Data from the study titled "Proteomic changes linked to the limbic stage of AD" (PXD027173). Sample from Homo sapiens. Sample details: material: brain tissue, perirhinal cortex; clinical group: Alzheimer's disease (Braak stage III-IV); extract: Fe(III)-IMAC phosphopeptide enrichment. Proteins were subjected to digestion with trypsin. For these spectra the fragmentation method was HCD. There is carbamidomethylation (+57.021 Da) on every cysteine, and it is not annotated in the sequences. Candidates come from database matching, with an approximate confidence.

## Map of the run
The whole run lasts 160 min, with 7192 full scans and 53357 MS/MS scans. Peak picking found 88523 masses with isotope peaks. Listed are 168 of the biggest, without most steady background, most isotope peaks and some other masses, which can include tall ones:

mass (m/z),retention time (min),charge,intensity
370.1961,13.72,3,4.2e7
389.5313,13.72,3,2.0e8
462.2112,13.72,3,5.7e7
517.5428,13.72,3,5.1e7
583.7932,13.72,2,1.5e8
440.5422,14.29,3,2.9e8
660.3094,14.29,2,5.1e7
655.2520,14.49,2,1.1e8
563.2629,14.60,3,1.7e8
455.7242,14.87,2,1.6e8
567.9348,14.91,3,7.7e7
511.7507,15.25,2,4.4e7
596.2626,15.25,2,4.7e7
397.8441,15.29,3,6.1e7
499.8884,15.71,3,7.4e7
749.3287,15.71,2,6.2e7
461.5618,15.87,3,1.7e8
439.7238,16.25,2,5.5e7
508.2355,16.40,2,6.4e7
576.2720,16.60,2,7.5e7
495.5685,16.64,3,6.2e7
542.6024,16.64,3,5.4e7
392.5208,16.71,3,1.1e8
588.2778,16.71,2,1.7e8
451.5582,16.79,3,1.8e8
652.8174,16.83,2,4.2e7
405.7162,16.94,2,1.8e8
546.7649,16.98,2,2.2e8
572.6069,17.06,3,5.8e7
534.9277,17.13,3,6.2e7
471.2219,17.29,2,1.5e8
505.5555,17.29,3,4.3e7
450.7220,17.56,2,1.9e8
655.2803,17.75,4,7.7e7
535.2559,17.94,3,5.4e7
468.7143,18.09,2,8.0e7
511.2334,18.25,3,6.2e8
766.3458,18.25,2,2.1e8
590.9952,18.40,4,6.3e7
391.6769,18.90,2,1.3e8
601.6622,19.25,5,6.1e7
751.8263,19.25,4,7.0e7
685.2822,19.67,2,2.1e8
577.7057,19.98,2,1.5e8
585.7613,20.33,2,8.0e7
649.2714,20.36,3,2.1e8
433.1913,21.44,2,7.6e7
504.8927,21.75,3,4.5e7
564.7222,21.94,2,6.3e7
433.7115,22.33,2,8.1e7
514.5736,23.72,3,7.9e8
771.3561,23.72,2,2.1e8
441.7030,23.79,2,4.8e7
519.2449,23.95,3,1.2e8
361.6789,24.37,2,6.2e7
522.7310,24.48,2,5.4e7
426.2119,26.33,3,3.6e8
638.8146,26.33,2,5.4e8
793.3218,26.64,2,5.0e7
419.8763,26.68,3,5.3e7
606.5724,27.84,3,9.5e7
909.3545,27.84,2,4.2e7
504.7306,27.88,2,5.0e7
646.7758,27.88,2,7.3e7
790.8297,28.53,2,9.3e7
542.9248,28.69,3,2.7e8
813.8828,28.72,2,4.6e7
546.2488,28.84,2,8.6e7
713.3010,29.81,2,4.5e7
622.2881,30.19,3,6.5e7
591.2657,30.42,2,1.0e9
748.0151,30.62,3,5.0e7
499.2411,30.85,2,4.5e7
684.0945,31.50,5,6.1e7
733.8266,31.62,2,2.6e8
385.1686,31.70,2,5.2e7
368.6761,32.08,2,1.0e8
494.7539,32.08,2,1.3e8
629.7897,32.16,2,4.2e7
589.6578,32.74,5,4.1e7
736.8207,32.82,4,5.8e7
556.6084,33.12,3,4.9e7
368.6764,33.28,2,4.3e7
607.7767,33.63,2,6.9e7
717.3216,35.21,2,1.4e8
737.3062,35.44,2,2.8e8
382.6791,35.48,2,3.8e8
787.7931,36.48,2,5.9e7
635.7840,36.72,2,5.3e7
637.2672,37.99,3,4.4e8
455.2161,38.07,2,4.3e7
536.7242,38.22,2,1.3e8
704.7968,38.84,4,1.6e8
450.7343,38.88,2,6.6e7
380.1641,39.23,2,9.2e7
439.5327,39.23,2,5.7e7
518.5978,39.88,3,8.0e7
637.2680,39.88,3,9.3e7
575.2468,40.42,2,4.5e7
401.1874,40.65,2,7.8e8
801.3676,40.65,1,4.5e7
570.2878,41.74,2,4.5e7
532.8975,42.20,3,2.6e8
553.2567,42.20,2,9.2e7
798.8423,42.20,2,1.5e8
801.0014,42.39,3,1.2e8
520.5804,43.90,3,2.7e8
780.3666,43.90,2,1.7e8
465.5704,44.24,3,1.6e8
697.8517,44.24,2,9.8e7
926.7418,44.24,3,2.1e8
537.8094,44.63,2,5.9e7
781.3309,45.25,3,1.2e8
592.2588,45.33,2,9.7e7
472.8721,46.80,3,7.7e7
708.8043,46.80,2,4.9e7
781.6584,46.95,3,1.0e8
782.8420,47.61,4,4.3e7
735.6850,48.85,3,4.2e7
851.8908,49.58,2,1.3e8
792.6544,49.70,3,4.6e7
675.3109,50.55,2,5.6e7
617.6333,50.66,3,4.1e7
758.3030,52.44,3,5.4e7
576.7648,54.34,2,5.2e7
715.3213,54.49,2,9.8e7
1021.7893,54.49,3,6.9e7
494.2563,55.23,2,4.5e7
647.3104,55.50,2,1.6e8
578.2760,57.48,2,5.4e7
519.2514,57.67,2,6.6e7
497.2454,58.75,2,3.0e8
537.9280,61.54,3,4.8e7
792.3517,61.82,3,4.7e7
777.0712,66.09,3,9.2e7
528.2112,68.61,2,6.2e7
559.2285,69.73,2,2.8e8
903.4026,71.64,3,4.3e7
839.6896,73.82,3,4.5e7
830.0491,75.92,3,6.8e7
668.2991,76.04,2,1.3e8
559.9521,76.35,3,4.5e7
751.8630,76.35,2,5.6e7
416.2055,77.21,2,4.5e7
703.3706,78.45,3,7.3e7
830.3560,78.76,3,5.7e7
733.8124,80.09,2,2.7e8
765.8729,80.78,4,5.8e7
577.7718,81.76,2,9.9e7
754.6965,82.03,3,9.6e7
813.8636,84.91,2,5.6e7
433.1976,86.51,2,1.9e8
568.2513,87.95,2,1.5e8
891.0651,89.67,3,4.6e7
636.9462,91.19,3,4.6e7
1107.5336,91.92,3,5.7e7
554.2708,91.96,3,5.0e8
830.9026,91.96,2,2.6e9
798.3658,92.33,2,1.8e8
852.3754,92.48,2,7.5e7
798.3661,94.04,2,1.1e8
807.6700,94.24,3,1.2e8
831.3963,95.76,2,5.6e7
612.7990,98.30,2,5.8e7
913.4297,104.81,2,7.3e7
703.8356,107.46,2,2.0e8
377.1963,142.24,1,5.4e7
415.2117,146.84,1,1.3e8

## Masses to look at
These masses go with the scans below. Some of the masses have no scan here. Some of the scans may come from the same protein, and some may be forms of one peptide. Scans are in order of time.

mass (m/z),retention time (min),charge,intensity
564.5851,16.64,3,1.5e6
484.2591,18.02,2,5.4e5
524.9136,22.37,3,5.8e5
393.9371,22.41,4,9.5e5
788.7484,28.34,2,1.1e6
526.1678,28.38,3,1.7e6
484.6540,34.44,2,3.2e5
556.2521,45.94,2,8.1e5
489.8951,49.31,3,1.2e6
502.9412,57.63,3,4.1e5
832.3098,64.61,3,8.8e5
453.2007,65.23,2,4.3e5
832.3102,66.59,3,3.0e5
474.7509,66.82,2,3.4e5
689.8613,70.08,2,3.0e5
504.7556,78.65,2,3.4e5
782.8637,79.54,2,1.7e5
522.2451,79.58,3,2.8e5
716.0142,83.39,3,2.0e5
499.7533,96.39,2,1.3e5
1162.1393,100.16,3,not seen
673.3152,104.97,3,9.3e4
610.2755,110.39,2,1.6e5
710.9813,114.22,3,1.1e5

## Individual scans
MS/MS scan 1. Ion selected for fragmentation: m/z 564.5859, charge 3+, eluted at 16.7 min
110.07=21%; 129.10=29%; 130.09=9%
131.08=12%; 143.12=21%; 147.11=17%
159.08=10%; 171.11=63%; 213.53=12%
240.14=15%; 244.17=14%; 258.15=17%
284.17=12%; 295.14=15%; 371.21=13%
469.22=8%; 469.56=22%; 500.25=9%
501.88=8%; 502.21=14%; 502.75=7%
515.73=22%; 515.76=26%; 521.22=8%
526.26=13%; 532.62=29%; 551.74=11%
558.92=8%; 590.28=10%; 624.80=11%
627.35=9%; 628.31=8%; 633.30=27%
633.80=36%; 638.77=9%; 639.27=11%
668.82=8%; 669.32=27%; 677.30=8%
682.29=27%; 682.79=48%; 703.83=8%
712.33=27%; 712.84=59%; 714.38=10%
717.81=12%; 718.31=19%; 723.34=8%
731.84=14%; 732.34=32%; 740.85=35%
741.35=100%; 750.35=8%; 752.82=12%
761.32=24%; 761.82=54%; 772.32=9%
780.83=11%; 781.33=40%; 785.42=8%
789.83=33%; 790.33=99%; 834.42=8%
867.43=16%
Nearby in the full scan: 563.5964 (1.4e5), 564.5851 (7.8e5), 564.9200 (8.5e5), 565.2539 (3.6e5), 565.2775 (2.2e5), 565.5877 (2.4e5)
Fragment matches:
  147.11 y1
  284.17 y2
  371.21 y3
  500.25 y4
  628.31 y5
  551.74 y9 2+
  638.77 y11 2+
  682.29 y12 2+
  717.81 y13 2+
  761.32 y14 2+
  789.83 y15 2+
  171.11 b2
  258.15 b3
  590.28 b7
  129.10 y1-H2O
  130.09 y1-NH3
  867.43 y8-H3PO4
  502.75 y9-H3PO4 2+
  633.30 y12-H3PO4 2+
  668.82 y13-H3PO4 2+
  712.33 y14-H3PO4 2+
  740.85 y15-H3PO4 2+
  780.83 y15-H2O 2+
  240.14 b3-H2O
  143.12 a2
  558.92 precursor-NH3 3+
  110.07 imm(H)
  633.80 y12-H3PO4 2+ isotope
  639.27 y11 2+ isotope
  718.31 y13 2+ isotope
Leading candidate: LGSASSSHGS(ph)IQESHK (prob. 0.99)
Protein: Calcium/calmodulin-dependent protein kinase type IV (CAMK4, Q16566)

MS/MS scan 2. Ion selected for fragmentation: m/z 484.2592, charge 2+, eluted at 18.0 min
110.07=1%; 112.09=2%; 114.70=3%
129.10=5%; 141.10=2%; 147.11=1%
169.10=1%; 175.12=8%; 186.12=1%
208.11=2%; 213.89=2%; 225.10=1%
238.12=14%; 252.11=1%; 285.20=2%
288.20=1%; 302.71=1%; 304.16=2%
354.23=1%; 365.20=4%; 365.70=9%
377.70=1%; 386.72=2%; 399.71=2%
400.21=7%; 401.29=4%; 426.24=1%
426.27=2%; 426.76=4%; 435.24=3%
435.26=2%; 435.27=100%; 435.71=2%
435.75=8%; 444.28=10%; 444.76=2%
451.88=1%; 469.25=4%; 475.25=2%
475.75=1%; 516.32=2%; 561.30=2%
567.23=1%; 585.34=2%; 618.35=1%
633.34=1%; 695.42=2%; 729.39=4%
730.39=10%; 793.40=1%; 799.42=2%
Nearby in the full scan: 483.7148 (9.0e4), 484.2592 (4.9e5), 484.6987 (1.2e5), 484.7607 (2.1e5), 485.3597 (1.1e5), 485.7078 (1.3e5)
Fragment matches:
  175.12 y1
  288.20 y2
  401.29 y3
  516.32 y4
  285.20 b2
  567.23 b4
  793.40 b6
  585.34 y5-H3PO4
  354.23 b3-H3PO4
  469.25 b4-H3PO4
  695.42 b6-H3PO4
  435.27 precursor-H3PO4 2+
  475.25 precursor-H2O 2+
  475.75 precursor-NH3 2+
  112.09 imm(R-NH3)
Leading candidate: RKS(ph)DLLR (prob. 0.99)
Protein: BTB/POZ domain-containing protein KCTD16 (KCTD16, Q68DU8)

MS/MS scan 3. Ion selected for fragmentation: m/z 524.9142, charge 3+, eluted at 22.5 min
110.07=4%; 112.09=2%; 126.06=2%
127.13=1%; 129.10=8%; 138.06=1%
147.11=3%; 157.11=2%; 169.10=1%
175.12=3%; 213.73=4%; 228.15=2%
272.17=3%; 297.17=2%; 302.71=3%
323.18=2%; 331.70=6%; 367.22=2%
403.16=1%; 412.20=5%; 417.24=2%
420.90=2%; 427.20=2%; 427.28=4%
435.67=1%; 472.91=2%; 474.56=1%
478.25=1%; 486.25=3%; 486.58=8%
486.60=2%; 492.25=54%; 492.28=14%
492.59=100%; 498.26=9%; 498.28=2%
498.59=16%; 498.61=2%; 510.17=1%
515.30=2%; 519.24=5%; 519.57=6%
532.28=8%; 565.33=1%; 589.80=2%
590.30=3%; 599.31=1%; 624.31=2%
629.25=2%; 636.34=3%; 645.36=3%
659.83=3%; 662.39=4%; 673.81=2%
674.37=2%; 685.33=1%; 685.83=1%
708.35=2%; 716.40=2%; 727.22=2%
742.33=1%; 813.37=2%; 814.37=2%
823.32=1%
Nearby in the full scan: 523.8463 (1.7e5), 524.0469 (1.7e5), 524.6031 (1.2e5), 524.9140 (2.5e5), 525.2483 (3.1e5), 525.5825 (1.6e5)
Fragment matches:
  175.12 y1
  272.17 y2
  565.33 y4
  662.39 y5
  331.70 y5 2+
  367.22 y6 2+
  532.28 y9 2+
  589.80 y10 2+
  228.15 b2
  510.17 b4
  727.22 b6
  157.11 y1-H2O
  645.36 y5-NH3
  323.18 y5-NH3 2+
  716.40 y6-NH3
  624.31 y11-H3PO4 2+
  659.83 y12-H3PO4 2+
  297.17 b3-H3PO4
  412.20 b4-H3PO4
  629.25 b6-H3PO4
  742.33 b7-H3PO4
  813.37 b8-H3PO4
  492.25 precursor-H3PO4 3+
  519.24 precursor-NH3 3+
  110.07 imm(H)
  112.09 imm(R-NH3)
  519.57 precursor-NH3 3+ isotope
Leading candidate: RAS(ph)DCGLAPHRPR (prob. 0.99)
Protein: SH2 domain-containing protein 5 (SH2D5, Q6ZV89)

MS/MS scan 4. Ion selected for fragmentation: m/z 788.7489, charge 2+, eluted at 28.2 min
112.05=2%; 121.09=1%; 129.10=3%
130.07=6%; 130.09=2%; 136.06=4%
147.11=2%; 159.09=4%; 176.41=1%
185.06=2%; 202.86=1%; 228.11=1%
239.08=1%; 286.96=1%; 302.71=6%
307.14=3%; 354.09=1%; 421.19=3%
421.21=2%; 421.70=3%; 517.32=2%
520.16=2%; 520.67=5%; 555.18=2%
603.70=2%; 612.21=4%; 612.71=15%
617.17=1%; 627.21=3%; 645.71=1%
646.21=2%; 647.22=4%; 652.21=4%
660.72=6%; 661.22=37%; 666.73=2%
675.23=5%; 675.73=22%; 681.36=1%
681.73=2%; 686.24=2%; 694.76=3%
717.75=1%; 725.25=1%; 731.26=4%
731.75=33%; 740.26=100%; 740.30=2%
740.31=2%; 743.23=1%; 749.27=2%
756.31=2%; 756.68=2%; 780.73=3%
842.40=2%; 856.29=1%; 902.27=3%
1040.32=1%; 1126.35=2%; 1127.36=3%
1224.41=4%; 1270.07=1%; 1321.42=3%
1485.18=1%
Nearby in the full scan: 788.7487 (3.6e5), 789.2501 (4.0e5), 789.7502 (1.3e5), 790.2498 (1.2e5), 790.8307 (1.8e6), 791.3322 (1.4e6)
Fragment matches:
  147.11 y1
  307.14 y2
  627.21 y4
  902.27 y6
  520.16 y7 2+
  1126.35 y8
  612.21 y9 2+
  354.09 b2
  675.23 b5
  129.10 y1-H2O
  130.09 y1-NH3
  159.09 imm(W)
Leading candidate: WS(ph)PSHCDCCCK (prob. 0.90)
Protein: BTB/POZ domain-containing protein KCTD16 (KCTD16, Q68DU8)

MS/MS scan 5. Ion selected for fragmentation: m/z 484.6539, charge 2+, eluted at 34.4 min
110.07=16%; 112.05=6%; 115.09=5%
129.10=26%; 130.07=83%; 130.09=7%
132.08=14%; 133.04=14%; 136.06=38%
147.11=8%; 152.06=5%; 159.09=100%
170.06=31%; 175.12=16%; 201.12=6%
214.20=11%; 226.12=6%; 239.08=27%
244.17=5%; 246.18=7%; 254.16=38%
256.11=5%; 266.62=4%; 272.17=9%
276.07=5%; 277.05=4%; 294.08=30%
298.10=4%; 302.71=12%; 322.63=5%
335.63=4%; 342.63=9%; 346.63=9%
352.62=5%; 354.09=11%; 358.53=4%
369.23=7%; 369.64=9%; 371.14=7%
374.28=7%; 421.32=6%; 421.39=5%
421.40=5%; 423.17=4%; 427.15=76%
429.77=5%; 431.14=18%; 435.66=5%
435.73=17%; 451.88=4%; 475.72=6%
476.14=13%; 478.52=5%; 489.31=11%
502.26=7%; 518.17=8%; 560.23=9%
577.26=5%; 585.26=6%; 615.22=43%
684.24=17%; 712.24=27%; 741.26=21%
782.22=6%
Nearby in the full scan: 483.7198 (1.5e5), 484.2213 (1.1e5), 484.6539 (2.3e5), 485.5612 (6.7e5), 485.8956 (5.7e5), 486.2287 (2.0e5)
Against scan 4, the neutral mass is about 608.19 Da lighter. Recurring here: that scan's b2. Shifted by that mass: that scan's y6 to 294.08 (y2 here), y8 to 518.17 (y4 here).
Fragment matches:
  294.08 y2
  431.14 y3
  518.17 y4
  615.22 y5
  782.22 y6
  354.09 b2
  276.07 y2-H2O
  684.24 y6-H3PO4
  342.63 y6-H3PO4 2+
  256.11 b2-H3PO4
  577.26 b5-H3PO4
  435.66 precursor-H3PO4 2+
  476.14 precursor-NH3 2+
  110.07 imm(H)
  133.04 imm(C(cam))
  159.09 imm(W)
Leading candidate: WS(ph)PSHCD (prob. 0.99)
Protein: BTB/POZ domain-containing protein KCTD16 (KCTD16, Q68DU8)

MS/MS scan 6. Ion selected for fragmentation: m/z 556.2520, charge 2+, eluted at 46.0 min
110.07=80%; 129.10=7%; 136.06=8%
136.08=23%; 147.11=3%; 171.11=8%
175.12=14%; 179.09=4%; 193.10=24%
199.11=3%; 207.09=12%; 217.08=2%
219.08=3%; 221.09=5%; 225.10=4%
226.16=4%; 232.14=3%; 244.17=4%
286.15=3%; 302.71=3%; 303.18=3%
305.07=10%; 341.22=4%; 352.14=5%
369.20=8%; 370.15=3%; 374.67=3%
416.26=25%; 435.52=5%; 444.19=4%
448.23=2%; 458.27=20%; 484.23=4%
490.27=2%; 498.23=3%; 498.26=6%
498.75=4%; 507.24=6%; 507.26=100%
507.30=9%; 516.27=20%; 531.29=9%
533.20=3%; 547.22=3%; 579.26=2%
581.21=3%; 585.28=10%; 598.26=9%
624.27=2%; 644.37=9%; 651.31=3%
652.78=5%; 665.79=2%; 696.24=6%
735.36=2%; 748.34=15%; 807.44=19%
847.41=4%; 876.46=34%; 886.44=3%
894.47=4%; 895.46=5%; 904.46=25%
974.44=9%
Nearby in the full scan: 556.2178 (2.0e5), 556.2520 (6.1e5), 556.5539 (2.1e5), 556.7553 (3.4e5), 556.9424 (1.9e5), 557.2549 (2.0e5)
Fragment matches:
  175.12 y1
  303.18 y2
  416.26 y3
  531.29 y4
  644.37 y5
  807.44 y6
  974.44 y7
  305.07 b2
  581.21 b4
  696.24 b5
  286.15 y2-NH3
  876.46 y7-H3PO4
  207.09 b2-H3PO4
  370.15 b3-H3PO4
  598.26 b5-H3PO4
  507.26 precursor-H3PO4 2+
  110.07 imm(H)
  136.08 imm(Y)
Leading candidate: HS(ph)YIDLQR (prob. 0.99)
Protein: Protein FAM171A1 (FAM171A1, Q5VUB5)

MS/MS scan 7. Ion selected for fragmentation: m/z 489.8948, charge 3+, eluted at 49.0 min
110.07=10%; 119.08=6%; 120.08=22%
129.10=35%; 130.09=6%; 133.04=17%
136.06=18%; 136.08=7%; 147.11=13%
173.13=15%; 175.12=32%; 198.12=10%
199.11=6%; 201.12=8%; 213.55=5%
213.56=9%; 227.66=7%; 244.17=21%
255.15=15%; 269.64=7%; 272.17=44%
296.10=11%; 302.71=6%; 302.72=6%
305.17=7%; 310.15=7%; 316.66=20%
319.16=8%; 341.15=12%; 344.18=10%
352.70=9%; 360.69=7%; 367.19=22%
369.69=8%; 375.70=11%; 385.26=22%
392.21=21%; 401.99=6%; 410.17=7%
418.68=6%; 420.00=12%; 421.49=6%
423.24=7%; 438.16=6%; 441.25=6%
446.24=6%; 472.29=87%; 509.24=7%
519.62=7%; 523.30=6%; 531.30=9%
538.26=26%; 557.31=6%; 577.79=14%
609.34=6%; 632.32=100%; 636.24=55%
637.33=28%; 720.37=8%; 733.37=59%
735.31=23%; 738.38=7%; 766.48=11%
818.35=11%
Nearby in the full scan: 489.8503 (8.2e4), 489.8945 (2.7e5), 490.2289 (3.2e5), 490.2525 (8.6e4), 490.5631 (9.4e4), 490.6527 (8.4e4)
Fragment matches:
  175.12 y1
  272.17 y2
  385.26 y3
  472.29 y4
  632.32 y5
  316.66 y5 2+
  733.37 y6
  367.19 y6 2+
  538.26 y10 2+
  296.10 b2
  636.24 b6
  735.31 b7
  418.68 b8 2+
  255.15 y2-NH3
  577.79 y11-H2O 2+
  198.12 b2-H3PO4
  423.24 b5-H3PO4
  269.64 b6-H3PO4 2+
  637.33 b7-H3PO4
  738.38 b8-H3PO4
  818.35 b8-H2O
  369.69 b8-H3PO4 2+
  410.17 b8-NH3 2+
  173.13 internal VT-CO
  201.12 internal VT
  341.15 internal PGAD
  133.04 imm(C(cam))
Leading candidate: KS(ph)PGADVTCSLPR (prob. 0.99)
Protein: Autophagy-related protein 2 homolog B (ATG2B, Q96BY7)

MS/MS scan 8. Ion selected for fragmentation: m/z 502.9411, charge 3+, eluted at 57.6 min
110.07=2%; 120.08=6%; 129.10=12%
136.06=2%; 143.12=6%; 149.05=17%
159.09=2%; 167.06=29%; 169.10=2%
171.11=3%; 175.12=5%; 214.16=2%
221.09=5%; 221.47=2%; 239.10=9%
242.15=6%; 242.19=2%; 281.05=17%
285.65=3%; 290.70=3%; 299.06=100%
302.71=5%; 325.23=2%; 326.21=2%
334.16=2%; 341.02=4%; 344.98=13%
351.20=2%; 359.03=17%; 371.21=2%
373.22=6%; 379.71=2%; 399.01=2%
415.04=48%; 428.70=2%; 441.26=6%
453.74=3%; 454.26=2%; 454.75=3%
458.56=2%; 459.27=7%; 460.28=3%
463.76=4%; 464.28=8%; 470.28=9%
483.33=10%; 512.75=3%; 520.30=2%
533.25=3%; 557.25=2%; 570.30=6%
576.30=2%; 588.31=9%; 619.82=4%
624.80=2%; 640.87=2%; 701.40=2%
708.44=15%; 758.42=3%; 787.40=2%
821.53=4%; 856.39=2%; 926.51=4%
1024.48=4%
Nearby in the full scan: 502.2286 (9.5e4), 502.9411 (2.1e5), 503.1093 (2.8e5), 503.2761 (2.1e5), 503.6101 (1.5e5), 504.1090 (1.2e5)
Fragment matches:
  175.12 y1
  557.25 y4
  856.39 y7
  428.70 y7 2+
  1024.48 y9
  512.75 y9 2+
  242.19 b2
  483.33 b4
  290.70 b5 2+
  326.21 b6 2+
  708.44 b7
  821.53 b8
  373.22 y3-NH3
  459.27 y4-H3PO4
  588.31 y5-H3PO4
  701.40 y6-H3PO4
  351.20 y6-H3PO4 2+
  758.42 y7-H3PO4
  379.71 y7-H3PO4 2+
  926.51 y9-H3PO4
  463.76 y9-H3PO4 2+
  520.30 y10-H3PO4 2+
  624.80 y11-NH3 2+
  640.87 y12-H3PO4 2+
  470.28 precursor-H3PO4 3+
  242.15 internal AGL
Leading candidate: KLQLPAGLES(ph)SKR (prob. 0.75); alternatively KLQLPAGLESS(ph)KR (prob. 0.20)
These differ only in where the modification sits.
Protein: Protein FAM171A1 (FAM171A1, Q5VUB5)

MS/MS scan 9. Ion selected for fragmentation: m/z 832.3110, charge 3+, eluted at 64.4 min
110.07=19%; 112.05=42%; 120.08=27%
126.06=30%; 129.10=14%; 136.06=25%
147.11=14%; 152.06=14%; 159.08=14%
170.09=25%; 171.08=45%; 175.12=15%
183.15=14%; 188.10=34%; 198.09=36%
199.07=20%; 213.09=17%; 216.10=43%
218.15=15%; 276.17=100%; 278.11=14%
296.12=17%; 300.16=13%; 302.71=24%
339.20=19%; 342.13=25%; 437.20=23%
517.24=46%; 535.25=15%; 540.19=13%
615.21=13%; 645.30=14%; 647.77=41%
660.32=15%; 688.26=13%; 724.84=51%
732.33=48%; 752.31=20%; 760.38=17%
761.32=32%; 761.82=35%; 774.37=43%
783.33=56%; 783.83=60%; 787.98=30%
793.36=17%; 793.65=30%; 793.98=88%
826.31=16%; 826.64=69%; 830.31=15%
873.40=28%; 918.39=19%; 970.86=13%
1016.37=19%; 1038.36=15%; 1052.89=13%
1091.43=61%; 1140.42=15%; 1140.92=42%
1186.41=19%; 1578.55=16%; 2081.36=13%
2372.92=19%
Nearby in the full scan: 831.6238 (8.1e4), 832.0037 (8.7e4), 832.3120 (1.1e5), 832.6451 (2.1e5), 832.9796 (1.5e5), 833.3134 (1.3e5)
Fragment matches:
  175.12 y1
  276.17 y2
  615.21 y5
  830.31 y7
  1016.37 y9
  1140.42 y19 2+
  216.10 b2
  517.24 y5-H3PO4
  645.30 y6-H3PO4
  732.33 y7-H3PO4
  918.39 y9-H3PO4
  1091.43 y19-H3PO4 2+
  198.09 b2-H2O
  199.07 b2-NH3
  296.12 b3-NH3
  540.19 b5-NH3
  1186.41 b10-NH3
  188.10 a2
  826.31 precursor-H2O 3+
  826.64 precursor-NH3 3+
  342.13 internal PDE
  110.07 imm(H)
  120.08 imm(F)
Leading candidate: QSPDEFCHSDFEDASQGS(ph)DTR (prob. 0.90)
Protein: BTB/POZ domain-containing protein KCTD16 (KCTD16, Q68DU8)

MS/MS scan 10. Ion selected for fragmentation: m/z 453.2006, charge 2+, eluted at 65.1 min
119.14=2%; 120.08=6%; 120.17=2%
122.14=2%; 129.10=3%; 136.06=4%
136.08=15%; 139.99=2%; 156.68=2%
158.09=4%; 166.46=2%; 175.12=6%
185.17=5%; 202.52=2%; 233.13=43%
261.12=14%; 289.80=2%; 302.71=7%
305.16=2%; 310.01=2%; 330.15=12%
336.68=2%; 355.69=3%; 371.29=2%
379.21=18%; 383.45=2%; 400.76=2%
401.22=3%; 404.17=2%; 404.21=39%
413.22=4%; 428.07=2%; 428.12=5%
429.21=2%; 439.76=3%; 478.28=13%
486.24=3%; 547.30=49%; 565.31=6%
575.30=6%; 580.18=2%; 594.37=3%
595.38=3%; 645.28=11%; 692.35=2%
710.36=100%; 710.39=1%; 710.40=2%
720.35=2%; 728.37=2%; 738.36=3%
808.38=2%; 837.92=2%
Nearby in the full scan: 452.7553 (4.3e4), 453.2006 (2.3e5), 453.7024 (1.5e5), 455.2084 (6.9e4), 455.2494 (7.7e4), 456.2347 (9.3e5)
Fragment matches:
  175.12 y1
  379.21 y3
  478.28 y4
  645.28 y5
  261.12 b2
  428.12 b3
  158.09 y1-NH3
  305.16 y2-NH3
  547.30 y5-H3PO4
  710.36 y6-H3PO4
  355.69 y6-H3PO4 2+
  330.15 b3-H3PO4
  429.21 b4-H3PO4
  486.24 b5-H3PO4
  233.13 a2
  404.21 precursor-H3PO4 2+
  120.08 imm(F)
  136.08 imm(Y)
Leading candidate: PYS(ph)VGFR (prob. 0.99)
Protein: Ankyrin-1 (ANK1, P16157)

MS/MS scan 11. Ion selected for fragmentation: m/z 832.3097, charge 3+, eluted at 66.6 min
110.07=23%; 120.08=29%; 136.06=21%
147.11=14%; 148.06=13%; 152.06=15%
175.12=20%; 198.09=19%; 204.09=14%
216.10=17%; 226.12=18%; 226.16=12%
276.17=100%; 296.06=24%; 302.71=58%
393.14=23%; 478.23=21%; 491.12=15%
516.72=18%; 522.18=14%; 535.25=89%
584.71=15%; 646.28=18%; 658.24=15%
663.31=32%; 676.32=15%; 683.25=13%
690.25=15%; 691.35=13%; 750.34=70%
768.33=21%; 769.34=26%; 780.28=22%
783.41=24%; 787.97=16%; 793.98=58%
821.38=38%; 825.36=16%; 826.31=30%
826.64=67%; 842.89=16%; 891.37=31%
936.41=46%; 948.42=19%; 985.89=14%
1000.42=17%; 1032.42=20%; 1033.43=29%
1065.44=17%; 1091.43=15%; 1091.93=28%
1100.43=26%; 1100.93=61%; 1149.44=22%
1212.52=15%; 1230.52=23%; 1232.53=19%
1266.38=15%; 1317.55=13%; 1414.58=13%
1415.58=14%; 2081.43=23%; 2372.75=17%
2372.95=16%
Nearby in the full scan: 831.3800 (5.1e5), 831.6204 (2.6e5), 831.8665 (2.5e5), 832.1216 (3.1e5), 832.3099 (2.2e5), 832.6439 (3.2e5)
Fragment matches:
  175.12 y1
  276.17 y2
  478.23 y4
  535.25 y5
  663.31 y6
  750.34 y7
  821.38 y8
  936.41 y9
  1065.44 y10
  1212.52 y11
  1414.58 y13
  1100.43 y19 2+
  296.06 b2
  646.28 y6-NH3
  1091.43 y19-H2O 2+
  1091.93 y19-NH3 2+
  198.09 b2-H3PO4
  491.12 b4-NH3
  1266.38 b10-NH3
  826.31 precursor-H2O 3+
  826.64 precursor-NH3 3+
  216.10 internal SQ
  110.07 imm(H)
  120.08 imm(F)
  1100.93 y19 2+ isotope
  1415.58 y13 isotope
Leading candidate: QS(ph)PDEFCHSDFEDASQGSDTR (prob. 0.98)
Protein: BTB/POZ domain-containing protein KCTD16 (KCTD16, Q68DU8)

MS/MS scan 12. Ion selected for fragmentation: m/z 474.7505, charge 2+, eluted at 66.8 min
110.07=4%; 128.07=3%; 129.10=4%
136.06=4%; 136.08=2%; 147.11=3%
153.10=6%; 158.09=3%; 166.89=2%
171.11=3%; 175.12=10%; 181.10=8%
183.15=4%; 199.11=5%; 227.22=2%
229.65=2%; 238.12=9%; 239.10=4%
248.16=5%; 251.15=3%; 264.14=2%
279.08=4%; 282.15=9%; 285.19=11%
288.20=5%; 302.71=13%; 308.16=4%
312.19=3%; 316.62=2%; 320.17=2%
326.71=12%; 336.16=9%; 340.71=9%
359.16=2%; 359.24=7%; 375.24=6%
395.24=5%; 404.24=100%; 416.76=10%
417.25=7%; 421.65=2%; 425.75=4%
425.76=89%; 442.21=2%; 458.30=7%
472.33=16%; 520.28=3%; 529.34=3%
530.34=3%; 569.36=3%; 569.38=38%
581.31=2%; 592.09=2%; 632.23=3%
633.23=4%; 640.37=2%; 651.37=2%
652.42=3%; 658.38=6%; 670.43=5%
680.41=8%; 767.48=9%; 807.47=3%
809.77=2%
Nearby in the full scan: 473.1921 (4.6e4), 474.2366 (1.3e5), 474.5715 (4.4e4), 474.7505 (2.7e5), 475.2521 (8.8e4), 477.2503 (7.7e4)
Fragment matches:
  175.12 y1
  288.20 y2
  359.24 y3
  472.33 y4
  569.38 y5
  285.19 y5 2+
  670.43 y6
  767.48 y7
  279.08 b2
  158.09 y1-NH3
  652.42 y6-H2O
  326.71 y6-H2O 2+
  375.24 y7-H2O 2+
  181.10 b2-H3PO4
  282.15 b3-H3PO4
  425.76 precursor-H3PO4 2+
  171.11 internal PT-CO
  199.11 internal PT
  312.19 internal TPL
Leading candidate: T(ph)PTPLALR (prob. 0.95)
Protein: Ankyrin-1 (ANK1, P16157)

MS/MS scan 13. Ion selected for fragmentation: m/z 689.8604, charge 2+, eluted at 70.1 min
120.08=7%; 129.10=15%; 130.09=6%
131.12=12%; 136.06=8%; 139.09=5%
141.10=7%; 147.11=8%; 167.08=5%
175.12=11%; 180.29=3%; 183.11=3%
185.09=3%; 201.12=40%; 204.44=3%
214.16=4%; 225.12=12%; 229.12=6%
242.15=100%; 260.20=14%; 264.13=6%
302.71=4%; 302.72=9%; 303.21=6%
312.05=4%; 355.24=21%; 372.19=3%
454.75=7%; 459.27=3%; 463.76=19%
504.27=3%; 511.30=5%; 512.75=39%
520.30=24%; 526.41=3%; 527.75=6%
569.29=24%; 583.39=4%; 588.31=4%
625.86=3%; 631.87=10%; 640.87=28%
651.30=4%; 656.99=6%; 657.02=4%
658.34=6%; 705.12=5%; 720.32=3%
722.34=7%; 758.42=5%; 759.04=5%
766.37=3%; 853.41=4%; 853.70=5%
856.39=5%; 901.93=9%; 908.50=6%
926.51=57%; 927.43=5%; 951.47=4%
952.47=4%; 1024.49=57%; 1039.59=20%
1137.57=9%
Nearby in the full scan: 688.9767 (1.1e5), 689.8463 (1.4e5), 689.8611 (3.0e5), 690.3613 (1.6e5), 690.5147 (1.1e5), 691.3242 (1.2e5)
Fragment matches:
  175.12 y1
  303.21 y2
  856.39 y7
  927.43 y8
  1024.49 y9
  512.75 y9 2+
  1137.57 y10
  569.29 y10 2+
  242.15 b2
  355.24 b3
  459.27 y4-H3PO4
  588.31 y5-H3PO4
  758.42 y7-H3PO4
  926.51 y9-H3PO4
  463.76 y9-H3PO4 2+
  1039.59 y10-H3PO4
  520.30 y10-H3PO4 2+
  225.12 b2-NH3
  214.16 a2
  640.87 precursor-H3PO4 2+
Leading candidate: LQLPAGLESS(ph)KR (prob. 0.50); alternatively LQLPAGLES(ph)SKR (prob. 0.45)
These differ only in where the modification sits.
Protein: Protein FAM171A1 (FAM171A1, Q5VUB5)

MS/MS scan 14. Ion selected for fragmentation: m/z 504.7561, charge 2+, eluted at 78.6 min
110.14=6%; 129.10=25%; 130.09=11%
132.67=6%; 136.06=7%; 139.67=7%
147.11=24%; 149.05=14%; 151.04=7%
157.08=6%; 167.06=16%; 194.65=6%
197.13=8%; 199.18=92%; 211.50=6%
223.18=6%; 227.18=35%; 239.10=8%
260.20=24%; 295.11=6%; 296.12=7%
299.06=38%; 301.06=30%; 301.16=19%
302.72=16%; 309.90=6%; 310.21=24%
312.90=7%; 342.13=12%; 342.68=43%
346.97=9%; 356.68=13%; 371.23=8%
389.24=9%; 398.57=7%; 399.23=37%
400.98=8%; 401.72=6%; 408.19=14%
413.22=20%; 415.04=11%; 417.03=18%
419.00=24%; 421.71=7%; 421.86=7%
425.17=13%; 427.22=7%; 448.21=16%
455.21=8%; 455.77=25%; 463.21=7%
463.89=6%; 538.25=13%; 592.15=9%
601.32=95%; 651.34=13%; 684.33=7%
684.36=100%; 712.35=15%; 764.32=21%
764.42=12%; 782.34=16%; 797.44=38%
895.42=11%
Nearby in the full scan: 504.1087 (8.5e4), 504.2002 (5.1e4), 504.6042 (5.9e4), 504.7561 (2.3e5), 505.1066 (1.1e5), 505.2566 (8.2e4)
Fragment matches:
  147.11 y1
  260.20 y2
  389.24 y3
  601.32 y5
  301.16 y5 2+
  782.34 y6
  895.42 y7
  448.21 y7 2+
  227.18 b2
  408.19 b3
  129.10 y1-H2O
  130.09 y1-NH3
  371.23 y3-H2O
  684.36 y6-H3PO4
  764.32 y6-H2O
  342.68 y6-H3PO4 2+
  797.44 y7-H3PO4
  399.23 y7-H3PO4 2+
  310.21 b3-H3PO4
  651.34 b6-H3PO4
  764.42 b7-H3PO4
  199.18 a2
  455.77 precursor-H3PO4 2+
  295.11 internal LT(ph)
  342.13 internal PDE
  455.21 internal PDEI
Leading candidate: LLT(ph)PDEIK (prob. 0.99)
Protein: BTB/POZ domain-containing protein KCTD16 (KCTD16, Q68DU8)

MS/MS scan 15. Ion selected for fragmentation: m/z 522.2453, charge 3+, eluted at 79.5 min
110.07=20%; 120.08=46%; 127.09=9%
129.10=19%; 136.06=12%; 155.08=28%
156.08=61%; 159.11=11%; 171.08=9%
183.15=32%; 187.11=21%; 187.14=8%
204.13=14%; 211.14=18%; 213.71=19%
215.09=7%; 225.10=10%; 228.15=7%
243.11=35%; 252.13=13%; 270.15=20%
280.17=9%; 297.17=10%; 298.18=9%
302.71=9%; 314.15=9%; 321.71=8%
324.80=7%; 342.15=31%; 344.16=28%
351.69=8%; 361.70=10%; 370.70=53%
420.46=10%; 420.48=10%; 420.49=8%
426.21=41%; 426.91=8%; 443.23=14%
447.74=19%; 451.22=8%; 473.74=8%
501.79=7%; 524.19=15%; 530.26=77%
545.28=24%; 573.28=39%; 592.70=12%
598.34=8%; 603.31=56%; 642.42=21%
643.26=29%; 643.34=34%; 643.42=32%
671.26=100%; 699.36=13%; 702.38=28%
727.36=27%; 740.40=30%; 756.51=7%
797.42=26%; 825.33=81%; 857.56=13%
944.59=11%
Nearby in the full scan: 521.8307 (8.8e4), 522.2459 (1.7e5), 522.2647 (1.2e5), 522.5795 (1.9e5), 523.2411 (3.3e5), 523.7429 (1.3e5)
Fragment matches:
  156.08 y1
  243.11 y2
  344.16 y3
  443.23 y4
  530.26 y5
  643.34 y6
  740.40 y7
  370.70 y7 2+
  797.42 y8
  447.74 y9 2+
  228.15 b2
  524.19 b4
  671.26 b5
  825.33 b7
  225.10 y2-H2O
  361.70 y7-H2O 2+
  297.17 b3-H3PO4
  426.21 b4-H3PO4
  573.28 b5-H3PO4
  727.36 b7-H3PO4
  643.26 a5
  127.09 internal PG-CO
  155.08 internal PG
  159.11 internal SV-CO
  183.15 internal PL-CO
  187.11 internal SV
  211.14 internal PL
  252.13 internal PGP
  280.17 internal PLS-H2O
  298.18 internal PLS
  110.07 imm(H)
  120.08 imm(F)
Leading candidate: RAS(ph)EFPGPLSVTSH (prob. 0.99)
Protein: Protein FAM171A1 (FAM171A1, Q5VUB5)

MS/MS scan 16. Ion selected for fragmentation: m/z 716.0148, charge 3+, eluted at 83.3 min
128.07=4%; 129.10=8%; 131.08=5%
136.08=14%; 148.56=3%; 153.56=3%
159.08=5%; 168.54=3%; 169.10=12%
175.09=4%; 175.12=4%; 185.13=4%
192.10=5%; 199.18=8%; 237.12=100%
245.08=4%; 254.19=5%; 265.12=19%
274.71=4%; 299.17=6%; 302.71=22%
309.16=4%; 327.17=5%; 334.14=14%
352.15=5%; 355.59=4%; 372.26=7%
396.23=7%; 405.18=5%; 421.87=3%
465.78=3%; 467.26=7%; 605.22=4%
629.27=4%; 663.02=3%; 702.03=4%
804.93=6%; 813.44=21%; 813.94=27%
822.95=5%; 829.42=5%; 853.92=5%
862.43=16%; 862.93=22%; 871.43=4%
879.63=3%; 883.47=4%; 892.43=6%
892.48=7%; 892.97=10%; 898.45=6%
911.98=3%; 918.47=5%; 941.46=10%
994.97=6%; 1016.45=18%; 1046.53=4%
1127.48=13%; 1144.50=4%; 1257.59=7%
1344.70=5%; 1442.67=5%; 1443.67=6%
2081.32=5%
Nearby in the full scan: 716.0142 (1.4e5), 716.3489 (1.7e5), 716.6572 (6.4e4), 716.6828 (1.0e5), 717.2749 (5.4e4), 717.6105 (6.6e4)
Fragment matches:
  372.26 y3
  1016.45 y9
  1144.50 y10
  1257.59 y11
  1442.67 y13
  862.43 y16 2+
  941.46 y18 2+
  265.12 b2
  352.15 b3
  129.10 y1-H2O
  918.47 y9-H3PO4
  1046.53 y10-H3PO4
  1127.48 y10-NH3
  1344.70 y13-H3PO4
  813.44 y16-H3PO4 2+
  853.92 y16-NH3 2+
  892.48 y18-H3PO4 2+
  334.14 b3-H2O
  405.18 b4-H2O
  871.43 b9-H2O
  237.12 a2
  131.08 internal SA-CO
  159.08 internal SA
  169.10 internal AP
  185.13 internal AI
  299.17 internal AIN
  327.17 internal SAPA
  396.23 internal PAIN
  467.26 internal PAINA
  136.08 imm(Y)
  813.94 y16-H3PO4 2+ isotope
  862.93 y16 2+ isotope
  892.97 y18-H3PO4 2+ isotope
  1443.67 y13 isotope
Leading candidate: TYSAPAINAIQGGSFES(ph)PKK (prob. 0.80); alternatively TYSAPAINAIQGGS(ph)FESPKK (prob. 0.10)
These differ only in where the modification sits.
Protein: Oxysterol-binding protein-related protein 3 (OSBPL3, Q9H4L5)

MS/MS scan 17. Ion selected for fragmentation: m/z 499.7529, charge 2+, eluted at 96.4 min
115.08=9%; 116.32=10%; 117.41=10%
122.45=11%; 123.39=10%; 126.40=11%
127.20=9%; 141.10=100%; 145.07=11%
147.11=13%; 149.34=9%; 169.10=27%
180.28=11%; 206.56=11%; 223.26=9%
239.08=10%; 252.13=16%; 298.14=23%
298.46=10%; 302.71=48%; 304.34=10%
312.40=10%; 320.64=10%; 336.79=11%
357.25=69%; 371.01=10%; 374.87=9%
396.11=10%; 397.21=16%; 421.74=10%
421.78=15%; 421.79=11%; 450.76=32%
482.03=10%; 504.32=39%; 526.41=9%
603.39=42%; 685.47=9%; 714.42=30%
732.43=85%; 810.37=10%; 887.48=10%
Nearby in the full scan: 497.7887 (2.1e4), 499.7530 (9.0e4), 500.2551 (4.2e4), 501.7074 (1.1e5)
Fragment matches:
  147.11 y1
  357.25 y3
  504.32 y4
  603.39 y5
  732.43 y6
  396.11 b3
  714.42 y6-H2O
  169.10 b2-H3PO4
  298.14 b3-H3PO4
  397.21 b4-H3PO4
  239.08 a2
  450.76 precursor-H3PO4 2+
Leading candidate: S(ph)VEVFPLK (prob. 0.99)
Protein: Protein FAM171A1 (FAM171A1, Q5VUB5)

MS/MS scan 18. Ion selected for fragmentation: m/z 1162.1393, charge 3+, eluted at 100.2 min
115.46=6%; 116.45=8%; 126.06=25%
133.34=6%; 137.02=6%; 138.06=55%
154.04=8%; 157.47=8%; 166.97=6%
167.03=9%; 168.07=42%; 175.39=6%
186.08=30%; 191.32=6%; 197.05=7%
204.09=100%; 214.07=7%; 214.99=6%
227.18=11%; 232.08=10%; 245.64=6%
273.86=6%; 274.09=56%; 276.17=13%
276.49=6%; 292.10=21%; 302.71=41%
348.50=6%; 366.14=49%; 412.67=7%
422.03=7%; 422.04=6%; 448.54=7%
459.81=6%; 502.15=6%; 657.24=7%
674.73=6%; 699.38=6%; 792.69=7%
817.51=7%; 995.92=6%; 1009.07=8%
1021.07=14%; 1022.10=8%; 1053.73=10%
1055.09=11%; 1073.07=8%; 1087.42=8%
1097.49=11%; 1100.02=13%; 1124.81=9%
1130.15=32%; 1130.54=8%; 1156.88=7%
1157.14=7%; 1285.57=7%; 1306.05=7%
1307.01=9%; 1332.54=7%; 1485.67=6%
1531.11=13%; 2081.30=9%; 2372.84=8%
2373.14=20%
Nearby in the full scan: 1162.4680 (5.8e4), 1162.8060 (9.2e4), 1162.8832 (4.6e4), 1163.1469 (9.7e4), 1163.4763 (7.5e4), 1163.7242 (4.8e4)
Fragment matches:
  276.17 y2
  227.18 b2
  995.92 b16 2+
  1332.54 b21 2+
Leading candidate: LLTPDEIKQS(ph)PDEFCHS(ph)DFEDASQGSDTR (prob. 0.15); alternatively LLT(ph)PDEIKQS(ph)PDEFCHSDFEDASQGSDTR (prob. 0.10); alternatively LLT(ph)PDEIKQSPDEFCHS(ph)DFEDASQGSDTR (prob. 0.10); alternatively LLTPDEIKQSPDEFCHSDFEDAS(ph)QGS(ph)DTR (prob. 0.05); alternatively something unlisted (prob. 0.60)
These differ only in where the modification sits.
Protein: BTB/POZ domain-containing protein KCTD16 (KCTD16, Q68DU8), if the peptide is right

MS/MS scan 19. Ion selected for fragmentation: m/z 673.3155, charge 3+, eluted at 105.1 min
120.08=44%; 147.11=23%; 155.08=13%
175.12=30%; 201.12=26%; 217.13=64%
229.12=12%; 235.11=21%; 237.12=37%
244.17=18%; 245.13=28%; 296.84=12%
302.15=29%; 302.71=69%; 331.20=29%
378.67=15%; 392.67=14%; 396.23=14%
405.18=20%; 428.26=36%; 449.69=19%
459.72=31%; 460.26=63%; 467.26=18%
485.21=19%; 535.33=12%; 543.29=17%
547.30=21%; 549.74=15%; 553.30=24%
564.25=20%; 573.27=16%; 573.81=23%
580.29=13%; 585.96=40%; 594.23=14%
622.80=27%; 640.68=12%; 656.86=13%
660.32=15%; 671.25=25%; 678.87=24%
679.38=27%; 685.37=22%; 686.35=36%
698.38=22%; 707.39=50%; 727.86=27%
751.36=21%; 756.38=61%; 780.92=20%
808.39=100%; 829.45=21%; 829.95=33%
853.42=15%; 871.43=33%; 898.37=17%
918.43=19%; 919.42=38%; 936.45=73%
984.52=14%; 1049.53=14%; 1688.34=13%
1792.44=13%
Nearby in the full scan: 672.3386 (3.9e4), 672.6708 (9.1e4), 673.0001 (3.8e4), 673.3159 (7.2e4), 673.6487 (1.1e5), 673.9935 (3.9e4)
Fragment matches:
  147.11 y1
  244.17 y2
  331.20 y3
  751.36 y7
  808.39 y8
  936.45 y9
  1049.53 y10
  671.25 b6
  898.37 b8
  918.43 y9-H2O
  919.42 y9-NH3
  459.72 y9-H2O 2+
  405.18 b4-H3PO4
  573.27 b6-H3PO4
  686.35 b7-H3PO4
  871.43 b9-H3PO4
  984.52 b10-H3PO4
  396.23 internal PAIN
  467.26 internal PAINA
  120.08 imm(F)
Leading candidate: T(ph)YSAPAINAIQGGSFESPK (prob. 0.75); alternatively TYS(ph)APAINAIQGGSFESPK (prob. 0.20)
These differ only in where the modification sits.
Protein: Oxysterol-binding protein-related protein 3 (OSBPL3, Q9H4L5)

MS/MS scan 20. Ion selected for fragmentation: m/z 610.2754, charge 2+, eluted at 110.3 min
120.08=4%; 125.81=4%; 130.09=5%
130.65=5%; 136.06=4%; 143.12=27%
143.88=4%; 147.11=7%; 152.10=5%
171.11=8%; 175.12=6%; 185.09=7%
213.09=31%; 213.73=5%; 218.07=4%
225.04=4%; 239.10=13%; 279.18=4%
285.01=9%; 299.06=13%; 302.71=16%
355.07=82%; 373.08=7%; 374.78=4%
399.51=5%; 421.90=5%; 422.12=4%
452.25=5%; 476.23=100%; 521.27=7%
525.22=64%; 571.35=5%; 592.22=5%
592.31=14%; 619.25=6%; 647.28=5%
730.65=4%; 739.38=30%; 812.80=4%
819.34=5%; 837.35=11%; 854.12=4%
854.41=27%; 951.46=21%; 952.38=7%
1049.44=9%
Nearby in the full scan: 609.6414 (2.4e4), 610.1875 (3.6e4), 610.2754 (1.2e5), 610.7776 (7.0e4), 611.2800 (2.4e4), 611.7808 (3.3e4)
Fragment matches:
  147.11 y1
  452.25 y4
  619.25 y5
  837.35 y7
  952.38 y8
  1049.44 y9
  525.22 y9 2+
  171.11 b2
  130.09 y1-NH3
  521.27 y5-H3PO4
  592.31 y6-H3PO4
  739.38 y7-H3PO4
  819.34 y7-H2O
  854.41 y8-H3PO4
  951.46 y9-H3PO4
  476.23 y9-H3PO4 2+
  143.12 a2
  185.09 internal PD-CO
  213.09 internal PD
  120.08 imm(F)
Leading candidate: GLPDFAS(ph)FSAK (prob. 0.95)
Protein: Peroxisomal 2,4-dienoyl-CoA reductase [(3E)-enoyl-CoA-producing] (DECR2, Q9NUI1)

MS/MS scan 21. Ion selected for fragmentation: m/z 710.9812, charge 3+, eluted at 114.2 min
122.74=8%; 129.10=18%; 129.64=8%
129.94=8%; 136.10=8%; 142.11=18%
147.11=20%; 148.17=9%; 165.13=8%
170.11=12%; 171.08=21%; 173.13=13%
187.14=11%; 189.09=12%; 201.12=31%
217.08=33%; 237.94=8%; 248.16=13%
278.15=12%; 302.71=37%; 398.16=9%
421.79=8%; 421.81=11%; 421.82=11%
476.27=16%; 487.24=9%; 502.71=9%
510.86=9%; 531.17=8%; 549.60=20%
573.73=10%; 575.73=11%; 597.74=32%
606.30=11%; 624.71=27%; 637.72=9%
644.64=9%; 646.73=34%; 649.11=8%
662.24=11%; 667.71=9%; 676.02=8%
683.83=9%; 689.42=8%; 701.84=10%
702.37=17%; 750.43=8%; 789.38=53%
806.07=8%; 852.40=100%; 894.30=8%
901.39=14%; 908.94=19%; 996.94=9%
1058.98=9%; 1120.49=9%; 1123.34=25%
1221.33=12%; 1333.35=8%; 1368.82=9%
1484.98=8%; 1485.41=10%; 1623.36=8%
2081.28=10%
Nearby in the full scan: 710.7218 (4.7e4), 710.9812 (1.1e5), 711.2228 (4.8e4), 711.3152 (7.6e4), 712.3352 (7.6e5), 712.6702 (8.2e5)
Fragment matches:
  147.11 y1
  278.15 y2
  683.83 y12 2+
  789.38 y14 2+
  901.39 y16 2+
  217.08 b2
  129.10 y1-H2O
  852.40 y16-H3PO4 2+
  908.94 y17-H3PO4 2+
  189.09 a2
Leading candidate: TDLGS(ph)PNSFSHMSEGILMK (prob. 0.90)
Protein: Zinc finger FYVE domain-containing protein 9 (ZFYVE9, O95405)

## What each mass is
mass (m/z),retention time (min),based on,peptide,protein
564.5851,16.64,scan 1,LGSASSSHGS(ph)IQESHK,CAMK4
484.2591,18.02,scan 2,RKS(ph)DLLR,KCTD16
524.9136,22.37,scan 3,RAS(ph)DCGLAPHRPR,SH2D5
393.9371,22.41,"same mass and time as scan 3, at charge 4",RAS(ph)DCGLAPHRPR,SH2D5
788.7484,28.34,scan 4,WS(ph)PSHCDCCCK,KCTD16
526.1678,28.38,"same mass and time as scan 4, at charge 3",WS(ph)PSHCDCCCK,KCTD16
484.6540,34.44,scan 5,WS(ph)PSHCD,KCTD16
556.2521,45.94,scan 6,HS(ph)YIDLQR,FAM171A1
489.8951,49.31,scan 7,KS(ph)PGADVTCSLPR,ATG2B
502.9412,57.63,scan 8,KLQLPAGLES(ph)SKR (site uncertain),FAM171A1
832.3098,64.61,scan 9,QSPDEFCHSDFEDASQGS(ph)DTR,KCTD16
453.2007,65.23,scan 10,PYS(ph)VGFR,ANK1
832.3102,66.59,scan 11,QS(ph)PDEFCHSDFEDASQGSDTR,KCTD16
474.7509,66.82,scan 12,T(ph)PTPLALR,ANK1
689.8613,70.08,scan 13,LQLPAGLESS(ph)KR (site uncertain),FAM171A1
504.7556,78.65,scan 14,LLT(ph)PDEIK,KCTD16
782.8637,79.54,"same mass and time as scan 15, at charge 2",RAS(ph)EFPGPLSVTSH,FAM171A1
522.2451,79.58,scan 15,RAS(ph)EFPGPLSVTSH,FAM171A1
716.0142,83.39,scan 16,TYSAPAINAIQGGSFES(ph)PKK (site uncertain),OSBPL3
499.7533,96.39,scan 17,S(ph)VEVFPLK,FAM171A1
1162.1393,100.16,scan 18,LLTPDEIKQS(ph)PDEFCHS(ph)DFEDASQGSDTR (only a guess),"KCTD16, if the peptide is right"
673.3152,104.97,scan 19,T(ph)YSAPAINAIQGGSFESPK (site uncertain),OSBPL3
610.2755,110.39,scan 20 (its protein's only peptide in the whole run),GLPDFAS(ph)FSAK,DECR2 (rests on one peptide)
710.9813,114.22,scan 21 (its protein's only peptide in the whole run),TDLGS(ph)PNSFSHMSEGILMK,ZFYVE9 (rests on one peptide)

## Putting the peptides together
- Scans 2, 4, 5, 9, 11 and 14: 5 peptides of BTB/POZ domain-containing protein KCTD16 (KCTD16, Q68DU8). These scans cover residues 121-149, 283-293 and 361-367 of its 428 residues. Scan 18 may belong here too.
- Scans 6, 8, 13, 15 and 17: 5 peptides of Protein FAM171A1 (FAM171A1, Q5VUB5). These scans cover residues 341-353, 369-382, 460-467 and 722-729 of its 890 residues.
- Scans 10 and 12: 2 peptides of Ankyrin-1 (ANK1, P16157). These scans cover residues 2-8 and 1378-1385 of its 1881 residues.
- Scans 16 and 19: 2 peptides of Oxysterol-binding protein-related protein 3 (OSBPL3, Q9H4L5). These scans cover residues 249-268 of its 887 residues.